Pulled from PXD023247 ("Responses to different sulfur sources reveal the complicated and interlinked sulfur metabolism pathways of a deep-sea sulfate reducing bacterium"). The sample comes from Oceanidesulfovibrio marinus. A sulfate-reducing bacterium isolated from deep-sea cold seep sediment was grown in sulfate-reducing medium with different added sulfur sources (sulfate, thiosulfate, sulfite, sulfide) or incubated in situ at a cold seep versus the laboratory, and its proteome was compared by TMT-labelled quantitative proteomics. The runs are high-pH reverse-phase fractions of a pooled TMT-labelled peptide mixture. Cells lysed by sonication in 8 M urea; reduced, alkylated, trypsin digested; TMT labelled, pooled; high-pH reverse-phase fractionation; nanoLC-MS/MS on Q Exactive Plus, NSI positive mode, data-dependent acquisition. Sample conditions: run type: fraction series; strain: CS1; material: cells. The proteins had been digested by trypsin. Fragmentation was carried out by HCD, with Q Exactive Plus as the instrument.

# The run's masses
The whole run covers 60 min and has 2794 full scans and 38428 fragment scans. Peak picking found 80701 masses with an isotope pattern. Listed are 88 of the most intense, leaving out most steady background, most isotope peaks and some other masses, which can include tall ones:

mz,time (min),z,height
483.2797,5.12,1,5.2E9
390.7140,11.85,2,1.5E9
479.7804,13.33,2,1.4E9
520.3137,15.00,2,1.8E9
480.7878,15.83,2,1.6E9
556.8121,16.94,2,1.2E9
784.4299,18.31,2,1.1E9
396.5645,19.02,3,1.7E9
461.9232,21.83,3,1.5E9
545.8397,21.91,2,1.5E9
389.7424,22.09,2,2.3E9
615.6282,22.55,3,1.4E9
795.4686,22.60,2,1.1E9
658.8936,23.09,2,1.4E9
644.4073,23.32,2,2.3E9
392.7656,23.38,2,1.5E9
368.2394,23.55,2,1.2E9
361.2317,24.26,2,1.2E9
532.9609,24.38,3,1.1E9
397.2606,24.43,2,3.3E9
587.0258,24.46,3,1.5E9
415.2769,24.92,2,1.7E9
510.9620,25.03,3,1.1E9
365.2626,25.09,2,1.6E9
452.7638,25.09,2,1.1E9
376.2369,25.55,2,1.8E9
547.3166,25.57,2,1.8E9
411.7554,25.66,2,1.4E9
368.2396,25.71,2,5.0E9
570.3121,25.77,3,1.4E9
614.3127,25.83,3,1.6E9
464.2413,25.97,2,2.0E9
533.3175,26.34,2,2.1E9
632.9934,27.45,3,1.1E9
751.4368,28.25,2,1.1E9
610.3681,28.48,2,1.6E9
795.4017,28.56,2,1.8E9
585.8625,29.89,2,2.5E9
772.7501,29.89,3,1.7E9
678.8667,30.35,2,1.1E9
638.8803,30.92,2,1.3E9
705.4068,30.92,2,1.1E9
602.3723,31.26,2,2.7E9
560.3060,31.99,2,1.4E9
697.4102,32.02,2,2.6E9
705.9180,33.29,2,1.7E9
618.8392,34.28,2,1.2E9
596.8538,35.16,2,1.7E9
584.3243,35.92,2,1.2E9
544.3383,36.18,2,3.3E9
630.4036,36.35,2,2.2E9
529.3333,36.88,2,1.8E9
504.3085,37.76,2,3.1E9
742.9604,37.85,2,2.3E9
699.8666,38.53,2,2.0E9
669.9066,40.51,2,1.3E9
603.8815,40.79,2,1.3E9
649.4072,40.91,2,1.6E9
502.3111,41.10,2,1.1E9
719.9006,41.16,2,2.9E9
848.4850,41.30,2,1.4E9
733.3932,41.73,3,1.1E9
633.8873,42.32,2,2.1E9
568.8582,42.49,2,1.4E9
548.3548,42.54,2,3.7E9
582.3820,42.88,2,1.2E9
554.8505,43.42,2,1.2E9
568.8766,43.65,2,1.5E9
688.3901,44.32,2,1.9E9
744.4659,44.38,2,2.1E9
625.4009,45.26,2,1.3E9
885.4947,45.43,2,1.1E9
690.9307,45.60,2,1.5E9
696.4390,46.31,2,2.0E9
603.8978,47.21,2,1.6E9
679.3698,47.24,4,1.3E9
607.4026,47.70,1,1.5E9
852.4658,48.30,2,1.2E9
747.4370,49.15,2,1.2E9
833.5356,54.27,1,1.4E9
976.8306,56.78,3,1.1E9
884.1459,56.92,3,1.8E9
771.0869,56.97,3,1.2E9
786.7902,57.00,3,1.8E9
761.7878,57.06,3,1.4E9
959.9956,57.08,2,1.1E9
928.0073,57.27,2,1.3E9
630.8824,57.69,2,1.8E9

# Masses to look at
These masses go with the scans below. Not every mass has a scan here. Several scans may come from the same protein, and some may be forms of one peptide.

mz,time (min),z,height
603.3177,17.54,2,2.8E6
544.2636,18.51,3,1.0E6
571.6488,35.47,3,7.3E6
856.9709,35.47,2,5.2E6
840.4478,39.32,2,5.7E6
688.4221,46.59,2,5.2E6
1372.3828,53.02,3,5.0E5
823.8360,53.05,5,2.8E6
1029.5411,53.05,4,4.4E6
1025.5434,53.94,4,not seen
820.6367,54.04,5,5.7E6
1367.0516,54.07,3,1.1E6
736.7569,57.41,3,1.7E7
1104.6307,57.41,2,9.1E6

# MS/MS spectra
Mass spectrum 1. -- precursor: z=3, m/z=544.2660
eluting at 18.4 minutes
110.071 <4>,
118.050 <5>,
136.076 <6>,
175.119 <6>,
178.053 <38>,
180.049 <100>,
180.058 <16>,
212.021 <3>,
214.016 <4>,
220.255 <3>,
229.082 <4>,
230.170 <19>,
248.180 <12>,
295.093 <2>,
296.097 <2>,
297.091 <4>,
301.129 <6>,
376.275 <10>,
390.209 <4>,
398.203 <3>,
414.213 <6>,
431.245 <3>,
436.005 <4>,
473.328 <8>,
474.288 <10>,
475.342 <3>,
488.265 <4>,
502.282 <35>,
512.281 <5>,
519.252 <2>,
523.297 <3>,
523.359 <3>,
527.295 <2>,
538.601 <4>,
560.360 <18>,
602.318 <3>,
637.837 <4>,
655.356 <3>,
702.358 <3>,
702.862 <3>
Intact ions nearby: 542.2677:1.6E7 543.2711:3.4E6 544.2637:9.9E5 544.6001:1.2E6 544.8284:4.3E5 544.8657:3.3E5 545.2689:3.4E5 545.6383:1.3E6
Matched peaks:
* 110.071 = Imm-H
* 136.076 = Imm-Y
* 175.119 = y1
* 301.129 = b2
* 390.209 = y3
* 414.213 = b3
* 519.252 = y4
* 527.295 = b4
* 655.356 = b5
Potential peptides:
#1 YHILQVDENETNR (85%)
#2 none of these (15%)
From: Universal stress protein (DQK91_14310, A0A6P1ZG32)

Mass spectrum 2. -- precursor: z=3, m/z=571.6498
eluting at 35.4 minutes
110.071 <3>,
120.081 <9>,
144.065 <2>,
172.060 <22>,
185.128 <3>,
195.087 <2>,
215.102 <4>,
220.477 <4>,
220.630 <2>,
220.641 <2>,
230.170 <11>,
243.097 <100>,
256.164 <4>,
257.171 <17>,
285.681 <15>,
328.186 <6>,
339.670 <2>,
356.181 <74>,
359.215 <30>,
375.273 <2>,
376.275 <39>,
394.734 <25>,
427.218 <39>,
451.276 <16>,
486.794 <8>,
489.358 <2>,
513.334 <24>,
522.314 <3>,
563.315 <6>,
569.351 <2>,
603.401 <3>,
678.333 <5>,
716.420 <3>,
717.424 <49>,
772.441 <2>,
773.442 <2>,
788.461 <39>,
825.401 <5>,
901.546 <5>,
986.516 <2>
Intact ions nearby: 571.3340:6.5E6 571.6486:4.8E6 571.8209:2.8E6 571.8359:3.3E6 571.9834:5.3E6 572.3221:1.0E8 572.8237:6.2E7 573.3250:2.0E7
Matched peaks:
* 120.081 = Imm-F
* 230.170 = intact tag
* 376.275 = y1
* 489.358 = y2
* 603.401 = y3
* 678.333 = b4
* 772.441 = y5-NH3
* 825.401 = b5
Potential peptides:
#1 (+229.16)-TM(+15.99)AEFVDANLK(+229.16) (90%)
From: Universal stress protein (DQK91_14310, A0A6P1ZG32)

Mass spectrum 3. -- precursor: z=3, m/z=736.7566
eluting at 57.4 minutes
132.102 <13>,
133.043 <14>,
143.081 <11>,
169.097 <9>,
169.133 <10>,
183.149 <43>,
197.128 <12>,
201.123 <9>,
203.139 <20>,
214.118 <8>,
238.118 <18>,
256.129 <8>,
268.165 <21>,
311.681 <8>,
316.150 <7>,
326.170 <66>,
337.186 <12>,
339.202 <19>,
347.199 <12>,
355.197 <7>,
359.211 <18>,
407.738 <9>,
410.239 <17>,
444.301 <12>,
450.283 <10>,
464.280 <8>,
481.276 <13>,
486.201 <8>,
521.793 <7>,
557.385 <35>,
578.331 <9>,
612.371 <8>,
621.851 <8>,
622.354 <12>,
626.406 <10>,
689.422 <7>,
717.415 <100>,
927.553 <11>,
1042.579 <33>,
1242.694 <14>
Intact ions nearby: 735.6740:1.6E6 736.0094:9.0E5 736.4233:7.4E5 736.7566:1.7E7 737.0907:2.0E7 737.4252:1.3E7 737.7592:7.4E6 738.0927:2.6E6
Matched peaks:
* 132.102 = y1
* 133.043 = Imm-C(cam)
* 203.139 = y2
* 214.118 = AAA internal
* 238.118 = SPA-H2O internal
* 256.129 = SPA internal
* 268.165 = PVA internal
* 316.150 = DLS internal
* 326.170 = PID internal
* 339.202 = PVAA internal
* 355.197 = PASV internal
* 410.239 = PVAAA internal
* 444.301 = b2
* 481.276 = PVAAAA internal
* 486.201 = C(+57.02)PID internal
* 557.385 = b3
* 612.371 = y7
* 689.422 = a4
* 717.415 = b4
* 927.553 = b6
* 1042.579 = b7
* 1242.694 = b9
Potential peptides:
#1 (+229.16)-TILC(+57.02)PIDLSPASVPVAAAAL (90%)
From: Universal stress protein (DQK91_14310, A0A6P1ZG32)

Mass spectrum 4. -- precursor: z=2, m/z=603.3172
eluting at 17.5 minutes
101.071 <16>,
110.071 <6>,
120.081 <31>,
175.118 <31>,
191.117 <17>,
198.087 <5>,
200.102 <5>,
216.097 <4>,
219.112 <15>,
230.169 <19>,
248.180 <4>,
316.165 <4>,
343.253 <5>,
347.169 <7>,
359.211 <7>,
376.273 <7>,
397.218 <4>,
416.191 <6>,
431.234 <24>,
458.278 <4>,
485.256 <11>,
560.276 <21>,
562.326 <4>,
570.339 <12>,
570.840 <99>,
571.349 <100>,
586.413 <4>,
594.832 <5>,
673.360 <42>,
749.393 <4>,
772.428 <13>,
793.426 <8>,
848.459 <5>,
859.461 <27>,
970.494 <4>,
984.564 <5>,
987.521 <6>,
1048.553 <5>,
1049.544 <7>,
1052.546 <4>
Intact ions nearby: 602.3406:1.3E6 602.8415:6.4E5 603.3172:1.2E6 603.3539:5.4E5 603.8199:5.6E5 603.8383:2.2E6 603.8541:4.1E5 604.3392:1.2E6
Matched peaks:
* 101.071 = Imm-Q
* 120.081 = Imm-F
* 175.118 = y1
* 191.117 = a2
* 198.087 = QS-H2O internal
* 200.102 = AQ internal
* 216.097 = QS internal
* 219.112 = b2
* 347.169 = b3
* 416.191 = b4-H2O
* 431.234 = y4
* 485.256 = y9-H2O^2
* 560.276 = y5
* 673.360 = y6
* 772.428 = y7
* 859.461 = y8
* 970.494 = y9-NH3
* 987.521 = y9
Potential peptides:
#1 FAQSVIEGAQR (99%)
From: Universal stress protein (DQK91_14310, A0A6P1ZG32)

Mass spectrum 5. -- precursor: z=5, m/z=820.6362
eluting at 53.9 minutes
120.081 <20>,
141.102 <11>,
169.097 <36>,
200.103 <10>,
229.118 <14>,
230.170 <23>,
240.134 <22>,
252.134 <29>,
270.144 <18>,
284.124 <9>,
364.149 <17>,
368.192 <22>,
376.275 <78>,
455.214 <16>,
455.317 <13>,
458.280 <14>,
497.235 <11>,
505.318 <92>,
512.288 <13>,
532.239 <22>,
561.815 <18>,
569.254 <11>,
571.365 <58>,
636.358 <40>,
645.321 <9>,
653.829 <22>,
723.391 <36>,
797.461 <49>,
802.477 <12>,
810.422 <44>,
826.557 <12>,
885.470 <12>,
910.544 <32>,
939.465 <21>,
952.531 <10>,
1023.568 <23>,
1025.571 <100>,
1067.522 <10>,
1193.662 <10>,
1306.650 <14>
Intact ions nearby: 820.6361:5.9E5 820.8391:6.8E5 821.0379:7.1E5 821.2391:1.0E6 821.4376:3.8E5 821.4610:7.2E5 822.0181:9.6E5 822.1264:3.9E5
Matched peaks:
* 120.081 = Imm-F
* 141.102 = PA-CO internal
* 169.097 = PA internal
* 200.103 = AQ internal
* 229.118 = ID internal
* 230.170 = intact tag
* 240.134 = PAA internal
* 252.134 = PAT-H2O internal
* 270.144 = PAT internal
* 284.124 = DPA internal
* 364.149 = TFD internal
* 368.192 = PAAQ internal
* 376.275 = y1
* 455.214 = PEID internal
* 455.317 = PK(+229.16) internal
* 458.280 = b2
* 497.235 = PAAQE internal
* 505.318 = y2
* 532.239 = PATFD internal
* 569.254 = PAAEEA internal
* 571.365 = b3
* 636.358 = y3
* 645.321 = y10-NH3^2
* 653.829 = y10^2
* 723.391 = y4
* 797.461 = b5
* 810.422 = y5
* 910.544 = b6
* 939.465 = y6
* 1025.571 = b7
* 1067.522 = y7
* 1193.662 = b9
* 1306.650 = y10
Potential peptides:
#1 (+229.16)-VELPEIDPATFDLTPK(+229.16)PAAEEAPAAQESSMEK(+229.16) (90%)
From: OmpH family outer membrane protein (E8L03_09855, A0ABX6NF63)

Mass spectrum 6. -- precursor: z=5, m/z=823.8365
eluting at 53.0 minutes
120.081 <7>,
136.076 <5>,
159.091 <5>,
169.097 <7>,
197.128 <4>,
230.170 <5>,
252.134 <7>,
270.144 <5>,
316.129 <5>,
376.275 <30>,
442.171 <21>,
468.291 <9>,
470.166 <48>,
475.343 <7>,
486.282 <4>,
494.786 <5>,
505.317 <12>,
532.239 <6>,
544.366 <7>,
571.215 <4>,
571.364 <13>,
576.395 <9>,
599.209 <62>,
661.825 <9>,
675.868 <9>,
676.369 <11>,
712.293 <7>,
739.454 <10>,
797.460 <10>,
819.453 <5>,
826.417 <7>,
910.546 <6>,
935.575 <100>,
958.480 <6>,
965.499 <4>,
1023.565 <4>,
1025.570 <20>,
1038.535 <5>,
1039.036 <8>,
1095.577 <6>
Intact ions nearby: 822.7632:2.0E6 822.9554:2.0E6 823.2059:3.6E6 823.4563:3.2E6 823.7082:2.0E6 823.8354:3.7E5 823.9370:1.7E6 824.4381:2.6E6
Relative to scan 5, the neutral mass is about 16.00 Da heavier. Recurring here: scan 5's b3, b5, b6, b7, y1 and y2. Shifted by that mass, divided by the ion's charge: that scan's y5 to 826.417, y10^2 to 661.825.
Matched peaks:
* 120.081 = Imm-F
* 230.170 = intact tag
* 252.134 = PAT-H2O internal
* 270.144 = PAT internal
* 376.275 = y1
* 505.317 = y2
* 532.239 = PATFD internal
* 571.364 = b3
* 661.825 = y10^2
* 797.460 = b5
* 826.417 = y5
* 910.546 = b6
* 1025.570 = b7
Potential peptides:
#1 (+229.16)-VELPEIDPATFDLTPK(+229.16)PAAEEAPAAQESSM(+15.99)EK(+229.16) (90%)
From: OmpH family outer membrane protein (E8L03_09855, A0ABX6NF63)

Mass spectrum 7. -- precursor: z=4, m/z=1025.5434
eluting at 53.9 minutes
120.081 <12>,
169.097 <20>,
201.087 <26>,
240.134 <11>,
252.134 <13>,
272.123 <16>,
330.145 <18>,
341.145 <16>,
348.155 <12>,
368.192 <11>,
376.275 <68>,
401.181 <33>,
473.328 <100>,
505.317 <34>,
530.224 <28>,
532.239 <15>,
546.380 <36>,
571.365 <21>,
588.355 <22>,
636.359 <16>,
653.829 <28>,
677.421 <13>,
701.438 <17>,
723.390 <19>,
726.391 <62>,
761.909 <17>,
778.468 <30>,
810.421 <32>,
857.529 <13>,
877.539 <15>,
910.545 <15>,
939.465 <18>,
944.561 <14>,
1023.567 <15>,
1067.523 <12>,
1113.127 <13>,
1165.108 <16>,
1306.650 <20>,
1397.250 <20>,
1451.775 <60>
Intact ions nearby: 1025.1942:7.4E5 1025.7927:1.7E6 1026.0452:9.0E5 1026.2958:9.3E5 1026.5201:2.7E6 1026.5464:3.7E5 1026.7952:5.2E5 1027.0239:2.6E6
The same neutral mass as scan 5, in a different charge state and at about the same time. Shared peaks include scan 5's y2, y3, y4, y5, y6, y7, y10 and y10^2.
Matched peaks:
* 120.081 = Imm-F
* 240.134 = PAA internal
* 272.123 = AAE internal
* 368.192 = PAAQ internal
* 376.275 = y1
* 505.317 = y2
* 532.239 = PATFD internal
* 571.365 = b3
* 636.359 = y3
* 653.829 = y10^2
* 723.390 = y4
* 810.421 = y5
* 910.545 = b6
* 939.465 = y6
* 1067.523 = y7
* 1113.127 = b16^2
* 1165.108 = y18^2
* 1306.650 = y10
* 1397.250 = b22^2
Potential peptides:
#1 (+229.16)-VELPEIDPATFDLTPK(+229.16)PAAEEAPAAQESSMEK(+229.16) (90%)
From: OmpH family outer membrane protein (E8L03_09855, A0ABX6NF63)

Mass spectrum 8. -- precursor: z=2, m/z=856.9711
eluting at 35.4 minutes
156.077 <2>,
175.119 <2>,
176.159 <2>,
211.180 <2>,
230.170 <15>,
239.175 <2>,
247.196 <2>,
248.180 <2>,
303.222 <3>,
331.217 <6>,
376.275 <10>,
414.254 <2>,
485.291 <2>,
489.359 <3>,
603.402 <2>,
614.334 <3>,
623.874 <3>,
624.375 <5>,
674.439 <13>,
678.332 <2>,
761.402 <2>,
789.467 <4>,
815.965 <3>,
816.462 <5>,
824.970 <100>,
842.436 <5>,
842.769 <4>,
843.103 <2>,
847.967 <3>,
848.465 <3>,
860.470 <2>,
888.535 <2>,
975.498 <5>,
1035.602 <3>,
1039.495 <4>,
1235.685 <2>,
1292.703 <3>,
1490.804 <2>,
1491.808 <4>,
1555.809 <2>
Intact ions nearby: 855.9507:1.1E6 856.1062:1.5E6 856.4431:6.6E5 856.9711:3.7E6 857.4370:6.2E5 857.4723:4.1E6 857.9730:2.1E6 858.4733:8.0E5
The same neutral mass as scan 2, in a different charge state and at about the same time. The peaks in common include scan 2's b4, y1, y2 and y3.
Matched peaks:
* 230.170 = intact tag
* 303.222 = a1
* 331.217 = b1
* 376.275 = y1
* 414.254 = b2-CH4SO
* 485.291 = b3-CH4SO
* 489.359 = y2
* 603.402 = y3
* 614.334 = b4-CH4SO
* 674.439 = y4
* 678.332 = b4
* 761.402 = b5-CH4SO
* 789.467 = y5
* 824.970 = parent-CH4SO^2
* 847.967 = parent-H2O^2
* 848.465 = parent-H2O^2 iso1
* 860.470 = b6-CH4SO
* 888.535 = y6
* 975.498 = b7-CH4SO
* 1035.602 = y7
* 1039.495 = b7
* 1235.685 = y9
Potential peptides:
#1 (+229.16)-TM(+15.99)AEFVDANLK(+229.16) (99%)
From: Universal stress protein (DQK91_14310, A0A6P1ZG32)

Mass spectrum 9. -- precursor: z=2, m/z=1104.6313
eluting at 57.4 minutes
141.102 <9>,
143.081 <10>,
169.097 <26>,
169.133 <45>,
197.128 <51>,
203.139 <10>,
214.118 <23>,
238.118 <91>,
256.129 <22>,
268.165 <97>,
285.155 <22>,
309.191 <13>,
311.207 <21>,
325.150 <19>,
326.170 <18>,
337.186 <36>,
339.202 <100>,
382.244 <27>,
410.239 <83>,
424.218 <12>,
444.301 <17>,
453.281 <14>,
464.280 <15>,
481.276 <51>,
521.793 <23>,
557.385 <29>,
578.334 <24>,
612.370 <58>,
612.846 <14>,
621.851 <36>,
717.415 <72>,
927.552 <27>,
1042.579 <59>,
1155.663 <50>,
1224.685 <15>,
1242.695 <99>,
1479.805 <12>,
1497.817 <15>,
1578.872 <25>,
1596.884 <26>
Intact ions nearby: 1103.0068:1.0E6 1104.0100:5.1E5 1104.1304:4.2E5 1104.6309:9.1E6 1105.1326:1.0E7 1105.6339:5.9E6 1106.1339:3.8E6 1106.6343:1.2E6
The same neutral mass as scan 3, at another charge and at about the same time. Recurring here: that scan's b2, b3, b4, b6, b7, b9, y2 and y7.
Matched peaks:
* 203.139 = y2
* 214.118 = AAA internal
* 238.118 = SPA-H2O internal
* 256.129 = SPA internal
* 268.165 = PVA internal
* 285.155 = AAAA internal
* 326.170 = PID internal
* 339.202 = PVAA internal
* 410.239 = PVAAA internal
* 444.301 = b2
* 481.276 = PVAAAA internal
* 557.385 = b3
* 612.370 = y7
* 717.415 = b4
* 927.552 = b6
* 1042.579 = b7
* 1155.663 = b8
* 1224.685 = b9-H2O
* 1242.695 = b9
* 1479.805 = b12-H2O
* 1497.817 = b12
* 1578.872 = b13-H2O
* 1596.884 = b13
Potential peptides:
#1 (+229.16)-TILC(+57.02)PIDLSPASVPVAAAAL (99%)
From: Universal stress protein (DQK91_14310, A0A6P1ZG32)

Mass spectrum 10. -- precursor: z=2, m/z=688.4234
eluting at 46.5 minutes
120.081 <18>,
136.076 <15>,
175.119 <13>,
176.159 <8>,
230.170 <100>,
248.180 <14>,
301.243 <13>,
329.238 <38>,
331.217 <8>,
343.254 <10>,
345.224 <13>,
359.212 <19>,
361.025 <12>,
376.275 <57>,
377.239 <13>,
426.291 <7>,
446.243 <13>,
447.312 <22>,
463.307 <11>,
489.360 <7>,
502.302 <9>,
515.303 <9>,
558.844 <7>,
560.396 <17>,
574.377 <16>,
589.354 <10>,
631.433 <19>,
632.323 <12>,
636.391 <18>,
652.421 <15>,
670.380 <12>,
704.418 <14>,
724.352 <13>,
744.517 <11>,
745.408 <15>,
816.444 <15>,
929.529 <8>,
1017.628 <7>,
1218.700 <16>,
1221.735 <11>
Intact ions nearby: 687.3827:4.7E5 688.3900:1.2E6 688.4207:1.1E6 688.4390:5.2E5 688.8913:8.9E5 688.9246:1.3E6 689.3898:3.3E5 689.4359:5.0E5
Matched peaks:
* 230.170 = intact tag
* 331.217 = a1
* 359.212 = b1
* 376.275 = y1
* 446.243 = b2
* 447.312 = y2
* 560.396 = y3
* 631.433 = y4
* 632.323 = b3
* 744.517 = y5
* 745.408 = b4
* 816.444 = b5
* 929.529 = b6
* 1017.628 = y7
Potential peptides:
#1 (+229.16)-ESWLALAK(+229.16) (99%)
From: Extracellular solute-binding protein (E8L03_02790, A0ABX6NDN7)

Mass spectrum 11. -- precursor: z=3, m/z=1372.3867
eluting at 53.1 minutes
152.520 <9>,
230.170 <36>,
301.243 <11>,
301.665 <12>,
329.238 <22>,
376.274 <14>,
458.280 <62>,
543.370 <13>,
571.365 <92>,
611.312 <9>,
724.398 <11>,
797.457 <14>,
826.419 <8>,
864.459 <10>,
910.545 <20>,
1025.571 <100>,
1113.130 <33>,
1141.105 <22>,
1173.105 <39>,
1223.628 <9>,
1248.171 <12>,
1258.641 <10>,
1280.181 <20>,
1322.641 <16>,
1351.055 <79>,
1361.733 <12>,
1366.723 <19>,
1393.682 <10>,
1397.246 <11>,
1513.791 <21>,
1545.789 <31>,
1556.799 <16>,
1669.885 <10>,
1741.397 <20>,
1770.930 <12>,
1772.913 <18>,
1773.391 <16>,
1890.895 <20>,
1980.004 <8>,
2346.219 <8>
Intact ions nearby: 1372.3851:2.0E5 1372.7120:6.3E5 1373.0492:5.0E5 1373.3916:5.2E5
Same neutral mass as scan 6, at another charge and at about the same time. Recurring here: scan 6's b3, b5, b6, b7, y1 and y5.
Matched peaks:
* 230.170 = intact tag
* 301.243 = a1
* 329.238 = b1
* 376.274 = y1
* 458.280 = b2
* 543.370 = a3
* 571.365 = b3
* 797.457 = b5
* 826.419 = y5
* 910.545 = b6
* 1025.571 = b7
* 1113.130 = b16^2
* 1141.105 = y18-CH4SO^2
* 1173.105 = y18^2
* 1223.628 = y19^2
* 1248.171 = y20-CH4SO^2
* 1258.641 = y10-CH4SO
* 1280.181 = y20^2
* 1322.641 = y10
* 1351.055 = parent-CH4SO^3
* 1361.733 = b21^2
* 1393.682 = y11
* 1397.246 = b22^2
* 1513.791 = y25-CH4SO^2
* 1545.789 = y25^2
* 1556.799 = b12
* 1669.885 = b13
* 1770.930 = b14
* 1890.895 = y16
Potential peptides:
#1 (+229.16)-VELPEIDPATFDLTPK(+229.16)PAAEEAPAAQESSM(+15.99)EK(+229.16) (90%)
From: OmpH family outer membrane protein (E8L03_09855, A0ABX6NF63)

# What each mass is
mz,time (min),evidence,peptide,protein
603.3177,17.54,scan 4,FAQSVIEGAQR,Universal stress protein (A0A6P1ZG32)
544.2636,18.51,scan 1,YHILQVDENETNR,Universal stress protein (A0A6P1ZG32)
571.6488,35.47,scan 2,(+229.16)-TM(+15.99)AEFVDANLK(+229.16),Universal stress protein (A0A6P1ZG32)
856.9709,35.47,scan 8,(+229.16)-TM(+15.99)AEFVDANLK(+229.16),Universal stress protein (A0A6P1ZG32)
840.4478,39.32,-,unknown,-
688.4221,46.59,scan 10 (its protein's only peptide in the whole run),(+229.16)-ESWLALAK(+229.16),Extracellular solute-binding protein (A0ABX6NDN7) (rests on one peptide)
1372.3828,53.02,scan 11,(+229.16)-VELPEIDPATFDLTPK(+229.16)PAAEEAPAAQESSM(+15.99)EK(+229.16),OmpH family outer membrane protein (A0ABX6NF63)
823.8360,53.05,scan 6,(+229.16)-VELPEIDPATFDLTPK(+229.16)PAAEEAPAAQESSM(+15.99)EK(+229.16),OmpH family outer membrane protein (A0ABX6NF63)
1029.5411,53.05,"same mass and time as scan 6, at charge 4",(+229.16)-VELPEIDPATFDLTPK(+229.16)PAAEEAPAAQESSM(+15.99)EK(+229.16),OmpH family outer membrane protein (A0ABX6NF63)
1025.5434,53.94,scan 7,(+229.16)-VELPEIDPATFDLTPK(+229.16)PAAEEAPAAQESSMEK(+229.16),OmpH family outer membrane protein (A0ABX6NF63)
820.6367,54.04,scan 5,(+229.16)-VELPEIDPATFDLTPK(+229.16)PAAEEAPAAQESSMEK(+229.16),OmpH family outer membrane protein (A0ABX6NF63)
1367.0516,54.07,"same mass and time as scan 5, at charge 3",(+229.16)-VELPEIDPATFDLTPK(+229.16)PAAEEAPAAQESSMEK(+229.16),OmpH family outer membrane protein (A0ABX6NF63)
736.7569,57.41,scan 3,(+229.16)-TILC(+57.02)PIDLSPASVPVAAAAL,Universal stress protein (A0A6P1ZG32)
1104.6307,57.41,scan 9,(+229.16)-TILC(+57.02)PIDLSPASVPVAAAAL,Universal stress protein (A0A6P1ZG32)

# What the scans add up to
- Scans 1, 2, 3, 4, 8 and 9: 4 peptides of Universal stress protein (DQK91_14310, A0A6P1ZG32). These scans cover residues 6-25 and 47-81 of its 149 residues.